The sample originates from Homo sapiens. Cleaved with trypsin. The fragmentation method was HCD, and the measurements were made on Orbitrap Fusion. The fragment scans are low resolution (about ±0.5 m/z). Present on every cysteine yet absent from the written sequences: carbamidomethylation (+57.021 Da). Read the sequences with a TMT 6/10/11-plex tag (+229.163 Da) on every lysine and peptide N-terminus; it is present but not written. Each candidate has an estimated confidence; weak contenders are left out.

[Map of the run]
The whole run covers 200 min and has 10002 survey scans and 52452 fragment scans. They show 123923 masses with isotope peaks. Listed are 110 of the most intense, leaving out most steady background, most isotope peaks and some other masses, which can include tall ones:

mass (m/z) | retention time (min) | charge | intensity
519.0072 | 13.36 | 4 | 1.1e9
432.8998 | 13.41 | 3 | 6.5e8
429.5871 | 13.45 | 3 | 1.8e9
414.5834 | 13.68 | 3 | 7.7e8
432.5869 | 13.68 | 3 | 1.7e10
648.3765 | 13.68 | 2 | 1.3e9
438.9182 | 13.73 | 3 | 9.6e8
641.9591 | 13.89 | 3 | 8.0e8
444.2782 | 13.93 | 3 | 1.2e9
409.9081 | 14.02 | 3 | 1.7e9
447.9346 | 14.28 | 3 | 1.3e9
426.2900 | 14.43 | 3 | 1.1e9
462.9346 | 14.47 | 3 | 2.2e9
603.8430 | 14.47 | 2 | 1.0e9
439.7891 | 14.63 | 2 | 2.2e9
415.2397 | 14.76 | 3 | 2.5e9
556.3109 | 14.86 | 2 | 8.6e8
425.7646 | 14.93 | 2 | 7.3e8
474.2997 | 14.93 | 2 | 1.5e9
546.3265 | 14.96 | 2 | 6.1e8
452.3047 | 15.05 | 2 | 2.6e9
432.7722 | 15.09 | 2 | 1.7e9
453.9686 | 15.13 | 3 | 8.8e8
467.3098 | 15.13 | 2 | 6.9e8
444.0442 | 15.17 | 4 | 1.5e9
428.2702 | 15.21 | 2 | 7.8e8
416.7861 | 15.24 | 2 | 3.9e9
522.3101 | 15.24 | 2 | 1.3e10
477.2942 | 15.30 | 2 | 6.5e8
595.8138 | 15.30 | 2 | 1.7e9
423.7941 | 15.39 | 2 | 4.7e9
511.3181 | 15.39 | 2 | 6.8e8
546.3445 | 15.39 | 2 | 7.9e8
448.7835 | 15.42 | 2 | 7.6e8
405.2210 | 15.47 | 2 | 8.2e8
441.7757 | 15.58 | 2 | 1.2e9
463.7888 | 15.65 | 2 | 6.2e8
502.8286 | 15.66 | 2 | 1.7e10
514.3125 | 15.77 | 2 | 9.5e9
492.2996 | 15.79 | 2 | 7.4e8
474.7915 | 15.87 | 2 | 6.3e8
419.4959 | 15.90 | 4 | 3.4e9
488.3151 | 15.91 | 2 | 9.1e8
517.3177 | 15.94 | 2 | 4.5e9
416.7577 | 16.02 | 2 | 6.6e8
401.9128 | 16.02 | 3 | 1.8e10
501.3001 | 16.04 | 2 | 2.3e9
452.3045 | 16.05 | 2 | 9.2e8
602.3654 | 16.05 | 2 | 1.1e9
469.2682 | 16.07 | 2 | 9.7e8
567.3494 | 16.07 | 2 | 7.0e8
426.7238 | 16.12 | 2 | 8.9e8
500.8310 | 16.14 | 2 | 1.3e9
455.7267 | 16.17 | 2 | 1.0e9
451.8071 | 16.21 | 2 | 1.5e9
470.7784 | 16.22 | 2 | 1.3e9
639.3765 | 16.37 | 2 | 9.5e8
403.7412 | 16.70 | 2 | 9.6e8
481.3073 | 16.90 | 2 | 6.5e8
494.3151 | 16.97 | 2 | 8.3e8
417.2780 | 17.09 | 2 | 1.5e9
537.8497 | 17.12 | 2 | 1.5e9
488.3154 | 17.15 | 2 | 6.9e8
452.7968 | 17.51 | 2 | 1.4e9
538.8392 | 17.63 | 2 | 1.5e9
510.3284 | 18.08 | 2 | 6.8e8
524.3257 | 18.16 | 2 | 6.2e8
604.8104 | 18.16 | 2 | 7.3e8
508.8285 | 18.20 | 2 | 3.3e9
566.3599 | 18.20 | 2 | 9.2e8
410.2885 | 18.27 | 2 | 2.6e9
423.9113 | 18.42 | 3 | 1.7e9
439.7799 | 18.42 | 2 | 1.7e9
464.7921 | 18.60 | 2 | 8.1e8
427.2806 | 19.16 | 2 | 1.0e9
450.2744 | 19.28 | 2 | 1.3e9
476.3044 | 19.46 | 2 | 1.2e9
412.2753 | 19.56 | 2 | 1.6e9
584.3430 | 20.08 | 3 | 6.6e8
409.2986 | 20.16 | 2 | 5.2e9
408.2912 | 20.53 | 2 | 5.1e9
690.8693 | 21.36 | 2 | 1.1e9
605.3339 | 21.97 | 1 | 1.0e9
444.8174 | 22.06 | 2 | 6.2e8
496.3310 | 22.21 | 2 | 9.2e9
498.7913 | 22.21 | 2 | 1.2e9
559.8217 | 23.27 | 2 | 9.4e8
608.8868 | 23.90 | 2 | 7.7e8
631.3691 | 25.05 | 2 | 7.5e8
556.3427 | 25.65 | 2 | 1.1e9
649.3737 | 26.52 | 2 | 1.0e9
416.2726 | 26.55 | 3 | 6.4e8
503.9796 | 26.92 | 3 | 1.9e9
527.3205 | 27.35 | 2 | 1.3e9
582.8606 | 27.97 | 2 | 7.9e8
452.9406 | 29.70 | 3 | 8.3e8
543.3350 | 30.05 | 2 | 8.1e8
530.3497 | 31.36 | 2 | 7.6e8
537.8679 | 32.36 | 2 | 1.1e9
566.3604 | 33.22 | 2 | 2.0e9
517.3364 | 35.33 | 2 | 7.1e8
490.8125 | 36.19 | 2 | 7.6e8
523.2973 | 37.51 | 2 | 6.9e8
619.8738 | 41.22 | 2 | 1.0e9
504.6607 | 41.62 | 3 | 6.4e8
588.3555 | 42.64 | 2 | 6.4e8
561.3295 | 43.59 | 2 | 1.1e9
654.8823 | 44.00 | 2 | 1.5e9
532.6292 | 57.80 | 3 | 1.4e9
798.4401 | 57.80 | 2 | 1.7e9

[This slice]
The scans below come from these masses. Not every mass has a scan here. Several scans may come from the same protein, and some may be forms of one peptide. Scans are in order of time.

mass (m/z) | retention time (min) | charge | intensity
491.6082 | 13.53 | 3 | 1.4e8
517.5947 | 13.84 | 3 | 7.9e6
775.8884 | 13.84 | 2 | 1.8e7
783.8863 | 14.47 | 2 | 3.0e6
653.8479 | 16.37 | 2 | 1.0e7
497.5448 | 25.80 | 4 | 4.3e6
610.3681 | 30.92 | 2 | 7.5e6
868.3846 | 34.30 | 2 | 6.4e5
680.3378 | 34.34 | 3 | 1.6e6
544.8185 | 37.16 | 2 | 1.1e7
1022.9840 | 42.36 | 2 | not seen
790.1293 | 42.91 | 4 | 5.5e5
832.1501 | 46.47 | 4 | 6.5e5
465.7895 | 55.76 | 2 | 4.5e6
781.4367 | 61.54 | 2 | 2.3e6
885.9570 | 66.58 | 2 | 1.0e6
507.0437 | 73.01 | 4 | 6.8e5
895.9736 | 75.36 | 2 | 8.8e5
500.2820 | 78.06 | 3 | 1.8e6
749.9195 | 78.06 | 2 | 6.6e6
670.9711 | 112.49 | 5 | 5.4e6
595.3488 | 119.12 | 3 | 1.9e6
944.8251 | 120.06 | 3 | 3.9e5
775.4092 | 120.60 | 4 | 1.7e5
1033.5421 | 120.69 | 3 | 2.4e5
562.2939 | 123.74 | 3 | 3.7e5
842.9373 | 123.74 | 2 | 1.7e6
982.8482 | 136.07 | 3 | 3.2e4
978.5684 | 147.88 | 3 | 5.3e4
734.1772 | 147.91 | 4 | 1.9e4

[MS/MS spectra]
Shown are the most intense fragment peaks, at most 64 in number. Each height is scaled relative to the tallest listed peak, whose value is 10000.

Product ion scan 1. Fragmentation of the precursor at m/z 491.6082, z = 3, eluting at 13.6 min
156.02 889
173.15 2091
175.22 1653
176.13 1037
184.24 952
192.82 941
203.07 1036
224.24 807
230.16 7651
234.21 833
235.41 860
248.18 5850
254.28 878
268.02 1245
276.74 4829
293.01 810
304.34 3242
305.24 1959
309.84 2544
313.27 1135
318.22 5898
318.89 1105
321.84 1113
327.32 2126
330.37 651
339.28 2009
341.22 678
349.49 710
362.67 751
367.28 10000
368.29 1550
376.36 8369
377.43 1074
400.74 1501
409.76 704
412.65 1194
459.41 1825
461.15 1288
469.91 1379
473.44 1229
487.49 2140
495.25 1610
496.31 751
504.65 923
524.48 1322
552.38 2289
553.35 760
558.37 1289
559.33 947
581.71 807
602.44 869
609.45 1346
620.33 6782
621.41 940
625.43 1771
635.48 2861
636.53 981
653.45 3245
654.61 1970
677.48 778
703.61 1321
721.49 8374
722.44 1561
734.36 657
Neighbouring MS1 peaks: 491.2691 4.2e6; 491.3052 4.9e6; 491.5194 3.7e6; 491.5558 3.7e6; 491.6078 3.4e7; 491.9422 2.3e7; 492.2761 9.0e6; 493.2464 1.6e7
Proposed sequence: HQGTVTEDK
Probability correct: 99%
Source protein: SWI/SNF complex subunit SMARCC2 (SMARCC2, Q8TAQ2)
Fragment annotation:
b1: 367.28
y4: 721.49
y1: 376.36
y3: 620.33
b4-H2O(2+): 318.22
b2(2+): 248.18
b3(2+): 276.74
b4: 653.45
b3: 552.38
b4(2+): 327.32
a1: 339.28
y4 13C: 722.44
b1 13C: 368.29
y1 13C: 377.43
b1(2+): 184.24
y3 13C: 621.41
y3-H2O: 602.44
b3 13C: 553.35

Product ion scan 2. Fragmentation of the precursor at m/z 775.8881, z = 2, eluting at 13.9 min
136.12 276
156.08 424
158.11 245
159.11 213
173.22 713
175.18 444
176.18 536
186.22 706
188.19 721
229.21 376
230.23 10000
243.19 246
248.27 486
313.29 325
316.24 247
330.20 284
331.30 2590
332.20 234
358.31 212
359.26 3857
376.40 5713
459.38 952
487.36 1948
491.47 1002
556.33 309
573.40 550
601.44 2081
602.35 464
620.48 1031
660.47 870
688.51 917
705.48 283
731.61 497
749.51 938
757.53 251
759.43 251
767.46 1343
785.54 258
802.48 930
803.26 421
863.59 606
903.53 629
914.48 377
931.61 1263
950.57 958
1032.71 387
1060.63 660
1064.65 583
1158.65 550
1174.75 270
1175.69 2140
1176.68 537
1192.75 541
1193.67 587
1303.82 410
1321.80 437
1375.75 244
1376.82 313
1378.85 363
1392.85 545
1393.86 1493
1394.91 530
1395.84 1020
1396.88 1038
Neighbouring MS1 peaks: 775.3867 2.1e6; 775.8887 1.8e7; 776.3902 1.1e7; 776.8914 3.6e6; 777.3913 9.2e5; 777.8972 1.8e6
Proposed sequence: EQNSNEEDK
Probability correct: 99%
Source protein: Transport and Golgi organization protein 1 homolog (MIA3, Q5JRA6)
Fragment annotation:
y1: 376.40
b1: 359.26
a1: 331.30
b8 or y8-NH3: 1175.69
b3: 601.44
b2: 487.36
b6: 931.61
y3: 620.48
y2: 491.47
y6: 950.57
a2: 459.38
y4: 749.51
b5: 802.48
b4: 688.51
a4: 660.47
b7: 1060.63
a6: 903.53
y5: 863.59
y7: 1064.65
a3: 573.40
b8-NH3: 1158.65
y8: 1192.75
y4-H2O: 731.61
b3 13C: 602.35
b6-NH3: 914.48
y8-H2O: 1174.75
b5-NH3: 785.54
y1-H2O: 358.31

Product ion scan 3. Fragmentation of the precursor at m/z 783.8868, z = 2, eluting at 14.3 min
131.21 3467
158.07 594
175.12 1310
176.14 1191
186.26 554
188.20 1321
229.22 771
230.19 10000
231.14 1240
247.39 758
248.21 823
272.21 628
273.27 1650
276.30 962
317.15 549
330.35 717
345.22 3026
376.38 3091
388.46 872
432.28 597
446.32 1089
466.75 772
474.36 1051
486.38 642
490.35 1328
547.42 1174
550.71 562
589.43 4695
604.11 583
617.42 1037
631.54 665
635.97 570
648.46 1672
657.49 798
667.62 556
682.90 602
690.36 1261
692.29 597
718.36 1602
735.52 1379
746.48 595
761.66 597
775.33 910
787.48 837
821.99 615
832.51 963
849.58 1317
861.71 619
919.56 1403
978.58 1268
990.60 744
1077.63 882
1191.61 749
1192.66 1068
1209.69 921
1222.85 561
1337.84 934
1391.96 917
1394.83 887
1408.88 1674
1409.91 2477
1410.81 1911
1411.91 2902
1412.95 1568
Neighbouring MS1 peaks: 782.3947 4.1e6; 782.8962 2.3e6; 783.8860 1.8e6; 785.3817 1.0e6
Proposed sequence: DEDENSTGNK
Probability correct: 99%
Source protein: SWI/SNF complex subunit SMARCC2 (SMARCC2, Q8TAQ2)
Fragment annotation:
b3: 589.43
y1: 376.38
b1: 345.22
y4: 648.46
b4: 718.36
b6: 919.56
y5: 735.52
y2: 490.35
y6: 849.58
y7: 978.58
a4: 690.36
y3: 547.42
a2: 446.32
b2: 474.36
b5 or y6-NH3: 832.51
b8: 1077.63
b9: 1191.61
y4-NH3: 631.54
a1: 317.15

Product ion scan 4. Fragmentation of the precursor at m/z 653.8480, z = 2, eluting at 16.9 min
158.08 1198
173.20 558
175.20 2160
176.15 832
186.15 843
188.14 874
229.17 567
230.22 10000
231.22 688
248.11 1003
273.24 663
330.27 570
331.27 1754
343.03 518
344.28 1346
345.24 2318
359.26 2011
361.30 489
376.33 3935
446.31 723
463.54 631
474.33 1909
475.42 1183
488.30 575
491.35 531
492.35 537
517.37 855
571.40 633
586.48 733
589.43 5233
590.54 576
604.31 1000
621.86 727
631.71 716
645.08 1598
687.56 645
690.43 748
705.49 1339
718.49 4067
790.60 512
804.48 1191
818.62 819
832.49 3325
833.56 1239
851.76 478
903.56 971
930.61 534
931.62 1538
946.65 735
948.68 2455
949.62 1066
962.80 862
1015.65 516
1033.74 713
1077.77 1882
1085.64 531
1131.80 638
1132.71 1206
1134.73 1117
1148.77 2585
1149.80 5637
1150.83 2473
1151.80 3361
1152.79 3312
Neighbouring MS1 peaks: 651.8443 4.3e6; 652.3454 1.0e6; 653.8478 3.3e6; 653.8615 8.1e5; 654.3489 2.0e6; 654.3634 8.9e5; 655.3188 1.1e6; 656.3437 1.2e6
Proposed sequence: DEDENVK
Probability correct: 98%
Source protein: Nucleolar protein 14 (NOP14, P78316)
Fragment annotation:
y3: 589.43
y4: 718.49
y1: 376.33
b5: 832.49
b1: 345.24
b2: 474.33
p-H2O(2+): 645.08
b6: 931.62
y5: 833.56
a5: 804.48
y2: 475.42
a4: 690.43
a2: 446.31
y3 13C: 590.54

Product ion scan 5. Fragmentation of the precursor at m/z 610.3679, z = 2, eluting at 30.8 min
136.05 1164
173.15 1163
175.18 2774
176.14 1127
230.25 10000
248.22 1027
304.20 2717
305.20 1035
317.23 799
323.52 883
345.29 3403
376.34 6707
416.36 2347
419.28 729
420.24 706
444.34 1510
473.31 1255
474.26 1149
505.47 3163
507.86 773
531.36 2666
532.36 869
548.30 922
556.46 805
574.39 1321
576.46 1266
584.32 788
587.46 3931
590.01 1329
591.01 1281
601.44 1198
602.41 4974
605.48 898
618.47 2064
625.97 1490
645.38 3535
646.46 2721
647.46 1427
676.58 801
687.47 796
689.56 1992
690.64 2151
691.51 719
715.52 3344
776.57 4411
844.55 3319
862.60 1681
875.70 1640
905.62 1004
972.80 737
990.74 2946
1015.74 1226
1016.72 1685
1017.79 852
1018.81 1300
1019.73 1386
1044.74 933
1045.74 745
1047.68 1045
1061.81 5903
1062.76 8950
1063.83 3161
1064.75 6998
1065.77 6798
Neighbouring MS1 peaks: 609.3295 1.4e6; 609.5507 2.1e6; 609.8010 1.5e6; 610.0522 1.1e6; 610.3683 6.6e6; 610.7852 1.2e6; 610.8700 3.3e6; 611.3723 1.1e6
Proposed sequence: DVSAIEK
Probability correct: 99%
Source protein: Hexokinase-1 (HK1, P19367)
Fragment annotation:
y1: 376.34
b4: 602.41
y5: 776.57
b1: 345.29
b5: 715.52
b6: 844.55
y2: 505.47
b3: 531.36
a2: 416.36
y3: 618.47
y4: 689.56
y6: 875.70
b2: 444.34
a4: 574.39
b3 13C: 532.36
a1: 317.23
a5: 687.47
b4-H2O: 584.32

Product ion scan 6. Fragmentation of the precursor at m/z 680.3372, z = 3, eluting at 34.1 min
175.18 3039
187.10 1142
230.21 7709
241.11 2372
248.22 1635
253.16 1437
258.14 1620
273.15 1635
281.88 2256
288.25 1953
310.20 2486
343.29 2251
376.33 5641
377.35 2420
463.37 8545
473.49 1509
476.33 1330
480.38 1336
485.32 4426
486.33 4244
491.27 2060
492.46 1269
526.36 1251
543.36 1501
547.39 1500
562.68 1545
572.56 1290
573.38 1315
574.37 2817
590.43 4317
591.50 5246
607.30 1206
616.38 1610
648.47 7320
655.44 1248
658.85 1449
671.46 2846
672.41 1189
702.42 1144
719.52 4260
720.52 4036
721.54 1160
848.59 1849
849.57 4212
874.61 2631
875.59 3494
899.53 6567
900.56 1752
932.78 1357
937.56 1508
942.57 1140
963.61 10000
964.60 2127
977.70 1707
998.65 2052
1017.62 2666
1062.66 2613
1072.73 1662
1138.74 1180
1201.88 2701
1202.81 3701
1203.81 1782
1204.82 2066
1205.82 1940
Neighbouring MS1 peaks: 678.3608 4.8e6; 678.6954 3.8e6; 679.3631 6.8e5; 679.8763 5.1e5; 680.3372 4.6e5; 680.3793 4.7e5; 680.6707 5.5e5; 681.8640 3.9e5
Proposed sequence: M[Oxidation]NVEEDVQEEQSK
Probability correct: 99%
Source protein: Nucleolar protein 14 (NOP14, P78316)
Fragment annotation:
b6: 963.61
y2 or a2: 463.37
y1: 376.33
y3: 591.50
b3: 590.43
b4: 719.52
y5: 849.57
y4: 720.52
b7: 1062.66
b6 13C: 964.60
b2: 491.27
b5: 848.59
y6: 977.70
y6-H2O(2+): 480.38
b3-NH3 or y3-H2O: 573.38
y4 13C: 721.54
b4-NH3 or y4-H2O: 702.42

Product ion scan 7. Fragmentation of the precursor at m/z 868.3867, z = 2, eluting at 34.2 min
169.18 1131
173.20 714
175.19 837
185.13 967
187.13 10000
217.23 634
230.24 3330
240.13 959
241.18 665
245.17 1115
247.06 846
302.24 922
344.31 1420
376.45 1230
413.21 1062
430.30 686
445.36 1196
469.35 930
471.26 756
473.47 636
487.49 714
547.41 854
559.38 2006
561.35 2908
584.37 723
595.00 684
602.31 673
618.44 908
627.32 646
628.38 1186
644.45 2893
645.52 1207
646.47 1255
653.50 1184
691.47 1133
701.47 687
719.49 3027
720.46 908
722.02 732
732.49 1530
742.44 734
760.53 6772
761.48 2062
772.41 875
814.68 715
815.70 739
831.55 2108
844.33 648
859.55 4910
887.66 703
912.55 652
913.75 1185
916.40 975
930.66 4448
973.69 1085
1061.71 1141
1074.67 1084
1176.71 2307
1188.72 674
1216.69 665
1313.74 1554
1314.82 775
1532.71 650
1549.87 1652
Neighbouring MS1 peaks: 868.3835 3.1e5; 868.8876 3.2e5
Proposed sequence: NTNSNVAMDEEDPA
Probability correct: 99%
Source protein: DNA-directed RNA polymerase III subunit RPC9 (CRCP, O75575)
Fragment annotation:
y2: 187.13
b5: 760.53
b7: 930.66
b9: 1176.71
a6: 831.55
b5 13C: 761.48
b3: 559.38
b12: 1549.87
a5: 732.49
b1: 344.31
b4: 646.47
b2: 445.36
b4-H2O: 628.38
b8: 1061.71
y2-H2O: 169.18
y4-H2O: 413.21
y3: 302.24
a4: 618.44
b5-H2O: 742.44
b7-H2O: 912.55
b12-NH3: 1532.71

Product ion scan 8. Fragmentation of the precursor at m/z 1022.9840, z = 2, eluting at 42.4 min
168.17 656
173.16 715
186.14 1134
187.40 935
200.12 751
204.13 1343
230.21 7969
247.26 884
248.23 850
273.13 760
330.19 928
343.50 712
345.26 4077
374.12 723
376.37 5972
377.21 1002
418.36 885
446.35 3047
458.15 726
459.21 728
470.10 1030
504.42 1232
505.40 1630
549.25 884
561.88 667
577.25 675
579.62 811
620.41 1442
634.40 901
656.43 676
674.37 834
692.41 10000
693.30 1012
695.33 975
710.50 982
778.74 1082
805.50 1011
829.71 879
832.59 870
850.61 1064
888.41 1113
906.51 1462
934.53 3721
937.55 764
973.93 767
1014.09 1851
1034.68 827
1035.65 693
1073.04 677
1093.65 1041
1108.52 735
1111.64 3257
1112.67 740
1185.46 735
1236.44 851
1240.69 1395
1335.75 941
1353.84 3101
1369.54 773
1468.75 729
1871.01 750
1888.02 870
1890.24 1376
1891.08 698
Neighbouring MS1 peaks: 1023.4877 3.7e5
Proposed sequence: DTMDLESSSSEEEK
Probability correct: 99%
Source protein: Transport and Golgi organization protein 1 homolog (MIA3, Q5JRA6)
Fragment annotation:
b4: 692.41
y1: 376.37
b1: 345.26
b6: 934.53
y8: 1111.64
y10: 1353.84
b2: 446.35
p-H2O(2+): 1014.09
y2: 505.40
a6: 906.51
y9: 1240.69
y5: 850.61
y8-H2O: 1093.65
b4 13C: 693.30
b5: 805.50
y1 13C: 377.21
y10-H2O: 1335.75
y3: 634.40
a2: 418.36
a3: 549.25
y5-H2O: 832.59
b4-H2O: 674.37
y6: 937.55
y8 13C: 1112.67
b8: 1108.52
y11: 1468.75
b3: 577.25

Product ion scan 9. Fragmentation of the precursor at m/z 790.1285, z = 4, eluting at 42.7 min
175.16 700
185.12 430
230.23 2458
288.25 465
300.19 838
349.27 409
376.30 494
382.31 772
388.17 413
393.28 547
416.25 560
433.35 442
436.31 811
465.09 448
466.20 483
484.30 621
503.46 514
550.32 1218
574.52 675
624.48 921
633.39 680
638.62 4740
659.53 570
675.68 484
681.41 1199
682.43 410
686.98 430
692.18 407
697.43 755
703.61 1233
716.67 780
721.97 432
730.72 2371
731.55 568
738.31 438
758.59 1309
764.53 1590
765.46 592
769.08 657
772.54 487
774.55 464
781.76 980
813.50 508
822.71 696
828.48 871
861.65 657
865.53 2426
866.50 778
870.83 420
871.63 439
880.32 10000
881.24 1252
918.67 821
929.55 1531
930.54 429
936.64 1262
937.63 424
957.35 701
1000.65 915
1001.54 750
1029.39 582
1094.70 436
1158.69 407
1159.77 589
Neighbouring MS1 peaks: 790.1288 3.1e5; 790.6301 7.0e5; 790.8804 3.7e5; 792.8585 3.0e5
Proposed sequence: WSAEASGKPSPSDPGSGTATM[Oxidation]MNSSSR
Probability correct: 60%
Other possibilities: WSAEASGKPSPSDPGSGTATMM[Oxidation]NSSSR (prob. 35%)
Source protein: Transport and Golgi organization protein 1 homolog (MIA3, Q5JRA6)
Fragment annotation for the first candidate:
b13(2+): 880.32
b8(2+): 638.62
b10(2+): 730.72
y8: 929.55
b4: 703.61
y5: 550.32
y6: 681.41
y9 or b16(2+): 1000.65
y7: 828.48
b7: 918.67
y4: 436.31
b15(2+): 957.35
b3: 574.52
b6: 861.65
b17(2+): 1029.39
b1: 416.25
b2: 503.46
b5: 774.55
y8 13C: 930.54
y6 13C: 682.43
y3: 349.27
y11: 1158.69

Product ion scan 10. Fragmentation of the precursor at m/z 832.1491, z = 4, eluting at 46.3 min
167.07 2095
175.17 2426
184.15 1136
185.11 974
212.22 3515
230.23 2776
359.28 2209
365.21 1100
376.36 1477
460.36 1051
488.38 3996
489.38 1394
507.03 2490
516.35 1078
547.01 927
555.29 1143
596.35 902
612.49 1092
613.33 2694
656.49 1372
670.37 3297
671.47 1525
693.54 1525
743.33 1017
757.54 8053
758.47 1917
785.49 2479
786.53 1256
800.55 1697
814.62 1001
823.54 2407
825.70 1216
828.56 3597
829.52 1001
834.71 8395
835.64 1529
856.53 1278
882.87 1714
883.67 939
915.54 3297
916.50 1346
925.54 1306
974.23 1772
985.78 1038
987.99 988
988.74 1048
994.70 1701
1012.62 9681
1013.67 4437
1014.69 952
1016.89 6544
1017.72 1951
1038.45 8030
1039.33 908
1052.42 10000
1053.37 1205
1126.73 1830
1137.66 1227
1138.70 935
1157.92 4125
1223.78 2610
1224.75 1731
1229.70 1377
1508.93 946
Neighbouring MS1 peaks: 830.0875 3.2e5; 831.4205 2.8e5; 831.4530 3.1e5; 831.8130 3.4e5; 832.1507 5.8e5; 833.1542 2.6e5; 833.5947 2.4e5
Proposed sequence: EEPAEAEEDRQPGPPLGAPNPSASGPPEDR
Probability correct: 99%
Source protein: Forkhead box protein P4 (FOXP4, Q8IVH2)
Fragment annotation:
b18(2+): 1052.42
y10: 1012.62
b13(2+): 834.71
y7: 757.54
b17(2+): 1016.89
y10 13C: 1013.67
b20(2+): 1157.92
b2: 488.38
y8: 828.56
y6: 670.37
y9: 915.54
y5: 613.33
y12: 1223.78
y10(2+): 507.03
b5: 785.49
y1: 175.17
b1: 359.28
y7 13C: 758.47
y11: 1126.73
y12 13C: 1224.75
y6 13C: 671.47
b10(2+): 693.54
b2 13C: 489.38
b9: 1229.70
b4: 656.49
y9 13C: 916.50
b6: 856.53
b5 13C: 786.53
y12(2+): 612.49
y4: 516.35
a2: 460.36
b7: 985.78
y8 13C: 829.52
b16(2+): 987.99
y5-NH3: 596.35

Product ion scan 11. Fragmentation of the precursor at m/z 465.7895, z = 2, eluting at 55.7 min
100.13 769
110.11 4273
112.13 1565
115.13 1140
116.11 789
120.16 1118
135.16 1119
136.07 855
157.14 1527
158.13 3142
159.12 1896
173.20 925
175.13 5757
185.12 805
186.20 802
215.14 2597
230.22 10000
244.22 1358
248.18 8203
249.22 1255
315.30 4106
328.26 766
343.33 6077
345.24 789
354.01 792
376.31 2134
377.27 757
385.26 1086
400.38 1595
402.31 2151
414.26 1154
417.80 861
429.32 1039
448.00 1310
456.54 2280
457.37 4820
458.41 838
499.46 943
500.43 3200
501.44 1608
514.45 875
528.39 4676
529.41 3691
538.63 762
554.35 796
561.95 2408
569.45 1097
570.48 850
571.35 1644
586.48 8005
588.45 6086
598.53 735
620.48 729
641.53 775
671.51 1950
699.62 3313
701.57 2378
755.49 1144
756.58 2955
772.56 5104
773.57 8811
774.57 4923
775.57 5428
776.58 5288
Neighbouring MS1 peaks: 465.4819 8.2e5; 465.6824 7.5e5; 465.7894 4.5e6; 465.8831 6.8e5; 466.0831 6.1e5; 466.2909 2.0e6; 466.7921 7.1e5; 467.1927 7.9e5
Proposed sequence: unidentified

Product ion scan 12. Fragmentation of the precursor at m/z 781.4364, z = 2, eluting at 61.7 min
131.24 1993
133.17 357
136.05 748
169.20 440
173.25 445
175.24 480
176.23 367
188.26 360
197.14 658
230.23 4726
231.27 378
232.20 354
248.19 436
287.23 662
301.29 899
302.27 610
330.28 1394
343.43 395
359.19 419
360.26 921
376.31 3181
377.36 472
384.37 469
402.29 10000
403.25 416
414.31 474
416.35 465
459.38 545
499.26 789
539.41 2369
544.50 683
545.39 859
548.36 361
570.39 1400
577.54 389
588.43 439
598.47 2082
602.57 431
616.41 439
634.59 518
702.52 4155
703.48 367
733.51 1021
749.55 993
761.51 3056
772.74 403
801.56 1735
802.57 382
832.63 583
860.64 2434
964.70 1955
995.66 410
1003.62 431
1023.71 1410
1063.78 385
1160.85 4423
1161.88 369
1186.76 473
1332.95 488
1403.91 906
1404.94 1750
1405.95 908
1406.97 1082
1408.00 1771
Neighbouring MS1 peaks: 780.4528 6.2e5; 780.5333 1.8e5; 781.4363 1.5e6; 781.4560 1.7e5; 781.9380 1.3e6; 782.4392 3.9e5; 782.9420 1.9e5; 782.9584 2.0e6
Proposed sequence: GDPVYVYYK
Probability correct: 99%
Source protein: Transport and Golgi organization protein 1 homolog (MIA3, Q5JRA6)
Fragment annotation:
b2: 402.29
y7: 1160.85
y3: 702.52
y1: 376.31
b5: 761.51
b6: 860.64
y2: 539.41
b4: 598.47
y5: 964.70
y4: 801.56
b7: 1023.71
a4: 570.39
a5: 733.51
b3: 499.26
imm Y: 136.05
b1: 287.23
a6: 832.63
b8: 1186.76
y1 13C: 377.36
b2-H2O: 384.37
b2 13C: 403.25
a7: 995.66
p-H2O(2+): 772.74
y6: 1063.78
y4 13C: 802.57
y7 13C: 1161.88
y3 13C: 703.48

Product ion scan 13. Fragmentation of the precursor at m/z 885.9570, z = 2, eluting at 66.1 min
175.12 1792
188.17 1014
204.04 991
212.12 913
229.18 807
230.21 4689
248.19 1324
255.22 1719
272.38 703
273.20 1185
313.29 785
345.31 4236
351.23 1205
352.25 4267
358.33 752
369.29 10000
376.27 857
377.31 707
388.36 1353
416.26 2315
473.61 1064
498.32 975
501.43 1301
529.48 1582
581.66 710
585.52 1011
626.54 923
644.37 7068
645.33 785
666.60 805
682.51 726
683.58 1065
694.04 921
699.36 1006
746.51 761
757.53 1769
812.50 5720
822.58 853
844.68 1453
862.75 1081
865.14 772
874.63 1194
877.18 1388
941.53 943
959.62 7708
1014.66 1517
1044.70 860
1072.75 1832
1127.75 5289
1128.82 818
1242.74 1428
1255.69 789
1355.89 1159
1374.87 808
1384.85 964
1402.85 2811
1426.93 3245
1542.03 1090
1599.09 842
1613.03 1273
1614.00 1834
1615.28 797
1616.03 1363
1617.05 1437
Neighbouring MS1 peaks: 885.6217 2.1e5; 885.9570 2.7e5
Proposed sequence: DALDLSDINSEPPR
Probability correct: 99%
Source protein: Membrane-associated tyrosine- and threonine-specific cdc2-inhibitory kinase (PKMYT1, Q99640)
Fragment annotation:
y3: 369.29
b7: 959.62
b4: 644.37
y7: 812.50
y10: 1127.75
y3-NH3: 352.25
b1: 345.31
y13: 1426.93
b11: 1402.85
b2: 416.26
b8: 1072.75
y1: 175.12
b5: 757.53
y2-NH3: 255.22
b3: 529.48
y9: 1014.66
b6: 844.68
y11: 1242.74
p-H2O(2+): 877.18
a2: 388.36
a3: 501.43
y12: 1355.89
y5: 585.52
y6: 699.36
y4: 498.32
b11-H2O: 1384.85
b7-H2O: 941.53
b4-H2O: 626.54
a8: 1044.70
y10 13C: 1128.82
a11: 1374.87
b10-H2O: 1255.69
b4 13C: 645.33
y6-NH3: 682.51
y2: 272.38

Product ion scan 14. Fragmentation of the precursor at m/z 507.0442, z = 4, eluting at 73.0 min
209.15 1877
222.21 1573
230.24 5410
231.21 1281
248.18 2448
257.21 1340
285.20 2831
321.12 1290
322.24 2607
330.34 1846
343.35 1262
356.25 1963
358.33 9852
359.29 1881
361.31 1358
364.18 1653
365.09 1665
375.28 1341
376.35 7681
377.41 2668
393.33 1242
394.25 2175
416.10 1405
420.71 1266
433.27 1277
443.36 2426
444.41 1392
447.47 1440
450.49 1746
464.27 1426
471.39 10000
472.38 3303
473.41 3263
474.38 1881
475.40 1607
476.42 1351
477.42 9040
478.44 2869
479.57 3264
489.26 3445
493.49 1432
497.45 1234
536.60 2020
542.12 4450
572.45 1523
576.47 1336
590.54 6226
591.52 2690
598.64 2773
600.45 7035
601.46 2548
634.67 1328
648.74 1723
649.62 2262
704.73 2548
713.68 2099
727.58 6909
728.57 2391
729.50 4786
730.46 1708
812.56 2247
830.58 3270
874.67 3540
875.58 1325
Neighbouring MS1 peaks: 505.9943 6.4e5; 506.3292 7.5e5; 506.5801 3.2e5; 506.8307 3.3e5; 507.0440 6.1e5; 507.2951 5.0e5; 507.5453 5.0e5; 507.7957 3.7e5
Proposed sequence: QIEETLAHFHLTK
Probability correct: 99%
Source protein: Hexokinase-1 (HK1, P19367)
Fragment annotation:
b2: 471.39
b1: 358.33
y2: 477.42
y1: 376.35
b3: 600.45
y4: 727.58
y3: 590.54
b4: 729.50
y7(2+): 542.12
y5: 874.67
b5: 830.58
b10(3+): 479.57
y2 13C: 478.44
y8(2+): 598.64
y3 13C: 591.52
y1 13C: 377.41
b3 13C: 601.46
y4 13C: 728.57
b5-H2O: 812.56
y10(2+): 713.68
b1 13C: 359.29
a1: 330.34
b4 13C: 730.46
a3 or y3-H2O: 572.45
b8(2+): 576.47
y5 13C: 875.58

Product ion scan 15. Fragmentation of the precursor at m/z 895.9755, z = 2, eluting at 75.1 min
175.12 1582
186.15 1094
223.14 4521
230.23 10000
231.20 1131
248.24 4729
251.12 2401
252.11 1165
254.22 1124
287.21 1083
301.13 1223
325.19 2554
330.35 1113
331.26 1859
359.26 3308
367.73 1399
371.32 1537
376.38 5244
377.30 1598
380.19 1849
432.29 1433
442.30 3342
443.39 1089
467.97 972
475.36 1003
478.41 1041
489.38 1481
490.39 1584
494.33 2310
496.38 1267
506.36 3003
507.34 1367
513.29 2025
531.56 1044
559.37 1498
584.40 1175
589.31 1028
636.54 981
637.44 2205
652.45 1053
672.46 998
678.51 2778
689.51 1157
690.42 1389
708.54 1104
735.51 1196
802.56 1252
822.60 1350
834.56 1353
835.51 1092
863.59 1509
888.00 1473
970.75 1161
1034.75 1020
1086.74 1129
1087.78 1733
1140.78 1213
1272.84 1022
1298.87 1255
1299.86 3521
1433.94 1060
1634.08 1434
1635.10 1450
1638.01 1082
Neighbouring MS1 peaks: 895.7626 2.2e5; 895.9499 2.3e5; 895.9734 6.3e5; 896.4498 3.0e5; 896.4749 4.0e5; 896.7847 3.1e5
Proposed sequence: EFMANTESYLK
Probability correct: 99%
Source protein: DNA replication complex GINS protein SLD5 (GINS4, Q9BRT9)
Fragment annotation:
y1: 376.38
b1: 359.26
b2: 506.36
b3: 637.44
a1: 331.26
y1 13C: 377.30
y2: 489.38
b4-H2O: 690.42
b2 13C: 507.34
b5: 822.60
y3: 652.45
a2: 478.41

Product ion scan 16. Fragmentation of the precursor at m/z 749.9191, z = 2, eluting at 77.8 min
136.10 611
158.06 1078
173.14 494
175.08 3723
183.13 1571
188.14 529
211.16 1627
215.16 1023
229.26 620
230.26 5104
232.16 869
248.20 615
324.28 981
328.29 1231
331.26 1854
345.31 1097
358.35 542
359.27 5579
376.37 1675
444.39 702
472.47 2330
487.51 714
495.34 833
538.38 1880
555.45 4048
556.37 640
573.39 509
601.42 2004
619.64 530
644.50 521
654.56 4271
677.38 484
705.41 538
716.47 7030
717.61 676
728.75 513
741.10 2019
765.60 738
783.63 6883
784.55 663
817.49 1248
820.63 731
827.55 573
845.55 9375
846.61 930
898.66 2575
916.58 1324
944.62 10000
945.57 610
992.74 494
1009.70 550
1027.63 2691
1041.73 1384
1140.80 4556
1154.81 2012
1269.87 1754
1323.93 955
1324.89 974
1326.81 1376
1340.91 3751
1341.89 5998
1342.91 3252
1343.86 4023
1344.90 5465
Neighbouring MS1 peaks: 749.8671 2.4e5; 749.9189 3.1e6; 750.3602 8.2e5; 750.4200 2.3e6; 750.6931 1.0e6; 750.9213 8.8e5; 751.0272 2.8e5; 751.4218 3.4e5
Proposed sequence: ELEDEVPILGR
Probability correct: 99%
Source protein: Transport and Golgi organization protein 1 homolog (MIA3, Q5JRA6)
Fragment annotation:
b6: 944.62
b5: 845.55
b4: 716.47
y7: 783.63
b1: 359.27
y10: 1140.80
y6: 654.56
y5: 555.45
y1: 175.08
y9: 1027.63
y8: 898.66
b2: 472.47
p-H2O(2+): 741.10
b8: 1154.81
b3: 601.42
y5-NH3: 538.38
a1: 331.26
b7: 1041.73
a6: 916.58
y3-NH3: 328.29
y3: 345.31
y2-NH3: 215.16
b10: 1324.89
b5 13C: 846.61
y2: 232.16
y7-H2O: 765.60
a2: 444.39
b4 13C: 717.61
y7 13C: 784.55
y5 13C: 556.37
b6 13C: 945.57
b5-H2O: 827.55
y9-H2O: 1009.70
a3: 573.39

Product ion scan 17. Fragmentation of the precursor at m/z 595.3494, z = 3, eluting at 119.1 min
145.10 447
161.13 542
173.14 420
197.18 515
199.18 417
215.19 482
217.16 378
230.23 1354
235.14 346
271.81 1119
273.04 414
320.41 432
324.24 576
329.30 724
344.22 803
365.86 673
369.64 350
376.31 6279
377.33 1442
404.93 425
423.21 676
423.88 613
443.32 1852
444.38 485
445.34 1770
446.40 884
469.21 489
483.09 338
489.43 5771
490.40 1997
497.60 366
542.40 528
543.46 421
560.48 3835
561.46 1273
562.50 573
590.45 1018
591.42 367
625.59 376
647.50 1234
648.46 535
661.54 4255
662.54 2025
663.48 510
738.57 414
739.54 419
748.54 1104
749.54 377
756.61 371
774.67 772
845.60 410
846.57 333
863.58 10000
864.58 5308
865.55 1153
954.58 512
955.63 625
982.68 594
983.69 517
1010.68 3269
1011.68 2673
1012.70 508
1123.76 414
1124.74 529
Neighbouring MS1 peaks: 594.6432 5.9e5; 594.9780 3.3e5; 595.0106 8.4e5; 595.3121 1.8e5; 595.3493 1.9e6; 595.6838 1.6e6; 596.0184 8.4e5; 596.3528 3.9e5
Proposed sequence: VNFGTDFLTAIK
Probability correct: 99%
Source protein: Tubulin-specific chaperone E (TBCE, Q15813)
Fragment annotation:
b6: 863.58
y1: 376.31
y2: 489.43
b6 13C: 864.58
y4: 661.54
y3: 560.48
b7: 1010.68
b7 13C: 1011.68
y4 13C: 662.54
y2 13C: 490.40
b2: 443.32
y1 13C: 377.33
y3 13C: 561.46
b4: 647.50
b5: 748.54
b3: 590.45
y5: 774.67
b1: 329.30
b2 13C: 444.38
b8: 1123.76
b5 13C: 749.54
y5-H2O: 756.61
b3 13C: 591.42

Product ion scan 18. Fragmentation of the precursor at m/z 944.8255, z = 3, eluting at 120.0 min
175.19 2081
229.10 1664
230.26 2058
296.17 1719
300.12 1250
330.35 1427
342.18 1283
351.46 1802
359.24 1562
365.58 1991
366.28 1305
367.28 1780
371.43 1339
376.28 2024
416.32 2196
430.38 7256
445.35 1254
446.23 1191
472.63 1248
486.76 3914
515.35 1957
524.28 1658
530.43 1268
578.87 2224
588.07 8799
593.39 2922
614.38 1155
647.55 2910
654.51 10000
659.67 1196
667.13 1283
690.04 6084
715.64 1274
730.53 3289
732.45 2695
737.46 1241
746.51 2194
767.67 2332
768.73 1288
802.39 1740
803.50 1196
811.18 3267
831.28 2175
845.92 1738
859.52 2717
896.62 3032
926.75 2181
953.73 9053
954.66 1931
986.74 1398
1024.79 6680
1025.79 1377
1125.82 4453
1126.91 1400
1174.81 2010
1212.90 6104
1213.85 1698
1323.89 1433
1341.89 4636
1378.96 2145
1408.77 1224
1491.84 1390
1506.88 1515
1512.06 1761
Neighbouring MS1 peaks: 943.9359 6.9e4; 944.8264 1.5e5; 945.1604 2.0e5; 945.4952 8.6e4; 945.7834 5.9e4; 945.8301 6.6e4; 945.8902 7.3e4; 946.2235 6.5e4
Proposed sequence: TFS[Formyl]HELSDFGLESTAGEIPVVAIR
Probability correct: 65%
Other possibilities: T[Formyl]FSHELSDFGLESTAGEIPVVAIR (prob. 25%)
Source protein: Protein disulfide-isomerase A3 (PDIA3, P30101)
Fragment annotation for the first candidate:
y6: 654.51
y9: 953.73
b8(2+): 588.07
b5(2+): 430.38
y10: 1024.79
y12: 1212.90
b10(2+): 690.04
y13: 1341.89
y11: 1125.82
b6(2+): 486.76
b4: 730.53
b12(2+): 811.18
y8: 896.62
b3: 593.39
b5: 859.52
y7: 767.67
b11(2+): 746.51
y1: 175.19
b8: 1174.81
y15: 1512.06
y12 13C: 1213.85
y3: 359.24
y13-H2O: 1323.89
y11 13C: 1126.91
b11: 1491.84
y10 13C: 1025.79
y7 13C: 768.73
b7(2+): 530.43

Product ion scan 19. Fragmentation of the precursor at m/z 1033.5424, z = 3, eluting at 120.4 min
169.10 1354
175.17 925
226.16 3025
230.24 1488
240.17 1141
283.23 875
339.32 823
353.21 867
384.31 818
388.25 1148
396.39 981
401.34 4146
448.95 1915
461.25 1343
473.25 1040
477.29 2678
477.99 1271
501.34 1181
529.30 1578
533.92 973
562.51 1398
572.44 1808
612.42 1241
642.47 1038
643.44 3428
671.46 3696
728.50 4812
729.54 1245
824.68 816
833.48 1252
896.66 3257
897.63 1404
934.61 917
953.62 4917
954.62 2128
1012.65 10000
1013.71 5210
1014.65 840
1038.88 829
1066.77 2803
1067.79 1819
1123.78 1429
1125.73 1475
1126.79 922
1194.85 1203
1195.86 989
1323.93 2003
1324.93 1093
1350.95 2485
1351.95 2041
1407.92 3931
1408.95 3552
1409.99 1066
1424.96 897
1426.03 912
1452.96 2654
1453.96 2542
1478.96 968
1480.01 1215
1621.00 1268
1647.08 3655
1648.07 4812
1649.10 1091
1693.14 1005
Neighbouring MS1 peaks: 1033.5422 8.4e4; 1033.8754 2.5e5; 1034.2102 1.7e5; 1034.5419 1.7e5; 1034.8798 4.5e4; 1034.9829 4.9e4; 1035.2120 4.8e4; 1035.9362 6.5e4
Proposed sequence: GSSPLGPAGLGAEEPAAGPQLPSWLQPER
Probability correct: 99%
Source protein: Protein Mis18-beta (OIP5, O43482)
Fragment annotation:
y8: 1012.65
y8 13C: 1013.71
b9: 953.62
b6: 728.50
y3: 401.34
y12: 1407.92
b5: 671.46
y15: 1647.08
y12 13C: 1408.95
b8: 896.66
b10: 1066.77
b14: 1452.96
b14 13C: 1453.96
y11: 1350.95
b9 13C: 954.62
y11 13C: 1351.95
b13: 1323.93
b10 13C: 1067.79
y4: 529.30
y9: 1125.73
b11: 1123.78
b8 13C: 897.63
b3: 461.25
b16: 1621.00
b6 13C: 729.54
b12: 1194.85
b13 13C: 1324.93
y5: 642.47
b12 13C: 1195.86
y13: 1478.96
y1: 175.17
y9 13C: 1126.79
y3-NH3: 384.31

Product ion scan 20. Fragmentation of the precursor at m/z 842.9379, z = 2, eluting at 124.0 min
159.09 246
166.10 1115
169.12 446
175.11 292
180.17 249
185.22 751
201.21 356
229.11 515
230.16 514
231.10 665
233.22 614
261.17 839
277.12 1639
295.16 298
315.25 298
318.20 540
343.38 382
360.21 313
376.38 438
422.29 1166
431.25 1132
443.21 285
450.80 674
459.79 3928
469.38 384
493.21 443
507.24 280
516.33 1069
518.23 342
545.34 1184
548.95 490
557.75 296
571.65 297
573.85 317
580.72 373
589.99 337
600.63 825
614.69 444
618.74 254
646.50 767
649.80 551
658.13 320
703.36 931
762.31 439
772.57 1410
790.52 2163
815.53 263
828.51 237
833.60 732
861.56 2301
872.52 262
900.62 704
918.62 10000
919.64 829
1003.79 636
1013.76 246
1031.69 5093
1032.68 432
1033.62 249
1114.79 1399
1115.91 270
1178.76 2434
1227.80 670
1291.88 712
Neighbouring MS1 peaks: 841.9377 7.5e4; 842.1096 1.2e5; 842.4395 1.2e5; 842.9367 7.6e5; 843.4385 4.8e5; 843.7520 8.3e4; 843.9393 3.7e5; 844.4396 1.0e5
Proposed sequence: ISDTGSAGLM[Oxidation]LVEF
Probability correct: 99%
Source protein: Protein disulfide-isomerase A3 (PDIA3, P30101)
Fragment annotation:
b8: 918.62
b9: 1031.69
b10: 1178.76
b7: 861.56
b6: 790.52
b6-H2O: 772.57
b3: 545.34
y1: 166.10
b5: 703.36
b8 13C: 919.64
b4: 646.50
a7: 833.60
b11: 1291.88
b8-H2O: 900.62
y3-H2O: 376.38
b9 13C: 1032.68
b1: 343.38
y2: 295.16
y4: 507.24
b9-H2O: 1013.76

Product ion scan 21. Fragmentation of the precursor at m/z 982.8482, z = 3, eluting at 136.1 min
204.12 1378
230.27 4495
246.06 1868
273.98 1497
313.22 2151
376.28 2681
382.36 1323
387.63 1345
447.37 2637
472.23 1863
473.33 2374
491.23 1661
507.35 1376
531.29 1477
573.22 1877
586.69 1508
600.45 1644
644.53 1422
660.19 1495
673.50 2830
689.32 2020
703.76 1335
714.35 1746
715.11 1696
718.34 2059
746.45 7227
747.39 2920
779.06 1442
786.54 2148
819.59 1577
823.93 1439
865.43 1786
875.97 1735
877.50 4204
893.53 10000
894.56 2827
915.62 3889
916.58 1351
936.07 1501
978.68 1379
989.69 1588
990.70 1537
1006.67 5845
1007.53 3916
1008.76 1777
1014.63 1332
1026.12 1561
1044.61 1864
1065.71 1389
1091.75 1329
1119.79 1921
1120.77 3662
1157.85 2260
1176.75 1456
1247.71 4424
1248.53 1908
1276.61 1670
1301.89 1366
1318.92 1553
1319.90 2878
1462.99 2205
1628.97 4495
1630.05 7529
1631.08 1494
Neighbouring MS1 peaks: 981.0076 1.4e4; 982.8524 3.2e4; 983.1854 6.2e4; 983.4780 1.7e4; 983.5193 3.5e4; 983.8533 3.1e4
Proposed sequence: GDESQFLLQAPGSTELEELTVQVAR
Probability correct: 99%
Source protein: Cilia- and flagella-associated protein 298 (CFAP298, P57076)
Fragment annotation:
b6: 893.53
b5: 746.45
b7: 1006.67
y15: 1628.97
b9: 1247.71
b7 13C: 1007.53
y8: 915.62
b5 13C: 747.39
y6: 673.50
b6 13C: 894.56
y4: 473.33
y10: 1157.85
y7: 786.54
b8: 1119.79
b9 13C: 1248.53
y9: 1044.61
b4-H2O: 600.45
b10: 1318.92
b3: 531.29
b22(2+): 1301.89
y8 13C: 916.58

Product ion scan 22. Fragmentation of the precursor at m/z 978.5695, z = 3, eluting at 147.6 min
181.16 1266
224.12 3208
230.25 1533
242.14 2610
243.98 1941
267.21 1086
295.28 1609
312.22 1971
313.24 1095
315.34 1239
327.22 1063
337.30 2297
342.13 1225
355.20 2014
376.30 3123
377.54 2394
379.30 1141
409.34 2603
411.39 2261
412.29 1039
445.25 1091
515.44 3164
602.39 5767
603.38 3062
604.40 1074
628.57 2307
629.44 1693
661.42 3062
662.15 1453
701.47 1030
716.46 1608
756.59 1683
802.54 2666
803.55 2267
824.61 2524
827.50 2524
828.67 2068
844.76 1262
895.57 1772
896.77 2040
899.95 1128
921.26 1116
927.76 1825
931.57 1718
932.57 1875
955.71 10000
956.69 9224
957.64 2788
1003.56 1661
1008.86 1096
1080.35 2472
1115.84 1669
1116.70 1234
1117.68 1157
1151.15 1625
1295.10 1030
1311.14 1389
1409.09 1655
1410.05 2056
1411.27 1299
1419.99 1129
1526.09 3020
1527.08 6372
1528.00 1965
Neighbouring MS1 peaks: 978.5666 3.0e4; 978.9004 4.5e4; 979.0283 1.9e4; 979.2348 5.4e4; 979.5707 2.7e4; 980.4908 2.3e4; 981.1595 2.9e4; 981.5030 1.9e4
Proposed sequence: LTALQAQPGSIVPTLVLAESLPGATTR
Probability correct: 90%
Source protein: 4-hydroxyphenylpyruvate dioxygenase-like protein (HPDL, Q96IR7)
Fragment annotation:
b7: 955.71
y6: 602.39
b3: 515.44
y6 13C: 603.38
y15: 1526.09
y8: 802.54
b6: 827.50
b4: 628.57
y9: 931.57
b5: 756.59
y11: 1115.84
a1: 315.34
y11 13C: 1116.70

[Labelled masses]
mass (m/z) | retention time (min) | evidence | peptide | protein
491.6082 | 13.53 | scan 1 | HQGTVTEDK | SMARCC2
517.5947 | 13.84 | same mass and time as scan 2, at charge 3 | EQNSNEEDK | MIA3
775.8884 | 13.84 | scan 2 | EQNSNEEDK | MIA3
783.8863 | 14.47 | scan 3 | DEDENSTGNK | SMARCC2
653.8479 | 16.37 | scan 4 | DEDENVK | NOP14
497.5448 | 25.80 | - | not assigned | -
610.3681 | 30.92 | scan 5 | DVSAIEK | HK1
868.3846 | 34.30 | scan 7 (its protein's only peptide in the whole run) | NTNSNVAMDEEDPA | CRCP (rests on one peptide)
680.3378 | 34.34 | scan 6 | M[Oxidation]NVEEDVQEEQSK | NOP14
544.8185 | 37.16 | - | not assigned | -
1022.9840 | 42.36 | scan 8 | DTMDLESSSSEEEK | MIA3
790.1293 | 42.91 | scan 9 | WSAEASGKPSPSDPGSGTATM[Oxidation]MNSSSR (site uncertain) | MIA3
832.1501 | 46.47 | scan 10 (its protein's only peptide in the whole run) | EEPAEAEEDRQPGPPLGAPNPSASGPPEDR | FOXP4 (rests on one peptide)
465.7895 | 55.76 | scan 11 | not assigned | -
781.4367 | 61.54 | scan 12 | GDPVYVYYK | MIA3
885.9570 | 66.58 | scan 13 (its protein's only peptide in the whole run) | DALDLSDINSEPPR | PKMYT1 (rests on one peptide)
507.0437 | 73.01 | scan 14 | QIEETLAHFHLTK | HK1
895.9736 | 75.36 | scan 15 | EFMANTESYLK | GINS4
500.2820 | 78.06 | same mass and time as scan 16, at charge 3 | ELEDEVPILGR | MIA3
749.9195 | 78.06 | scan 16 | ELEDEVPILGR | MIA3
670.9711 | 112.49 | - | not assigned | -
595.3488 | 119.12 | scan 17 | VNFGTDFLTAIK | TBCE
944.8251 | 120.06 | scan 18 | TFS[Formyl]HELSDFGLESTAGEIPVVAIR (site uncertain) | PDIA3
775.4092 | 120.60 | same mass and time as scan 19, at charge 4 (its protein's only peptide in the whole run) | GSSPLGPAGLGAEEPAAGPQLPSWLQPER | OIP5 (rests on one peptide)
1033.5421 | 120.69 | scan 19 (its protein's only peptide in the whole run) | GSSPLGPAGLGAEEPAAGPQLPSWLQPER | OIP5 (rests on one peptide)
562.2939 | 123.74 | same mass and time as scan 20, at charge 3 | ISDTGSAGLM[Oxidation]LVEF | PDIA3
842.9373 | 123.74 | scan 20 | ISDTGSAGLM[Oxidation]LVEF | PDIA3
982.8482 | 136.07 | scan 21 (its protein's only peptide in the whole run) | GDESQFLLQAPGSTELEELTVQVAR | CFAP298 (rests on one peptide)
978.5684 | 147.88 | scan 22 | LTALQAQPGSIVPTLVLAESLPGATTR | HPDL
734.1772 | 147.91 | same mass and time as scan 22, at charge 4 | LTALQAQPGSIVPTLVLAESLPGATTR | HPDL

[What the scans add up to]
- Scans 1 and 3: 2 peptides of SWI/SNF complex subunit SMARCC2 (SMARCC2, Q8TAQ2). These scans cover residues 163-171 and 394-403 of its 1214 residues.
- Scans 2, 8, 9, 12 and 16: 5 peptides of Transport and Golgi organization protein 1 homolog (MIA3, Q5JRA6). These scans cover residues 69-77, 355-363, 399-412, 643-653 and 1716-1742 of its 1907 residues.
- Scans 4 and 6: 2 peptides of Nucleolar protein 14 (NOP14, P78316). These scans cover residues 301-307 and 338-350 of its 857 residues.
- Scans 5 and 14: 2 peptides of Hexokinase-1 (HK1, P19367). These scans cover residues 338-344 and 469-481 of its 917 residues.
- Scans 18 and 20: 2 peptides of Protein disulfide-isomerase A3 (PDIA3, P30101). These scans cover residues 39-52 and 306-329 of its 505 residues.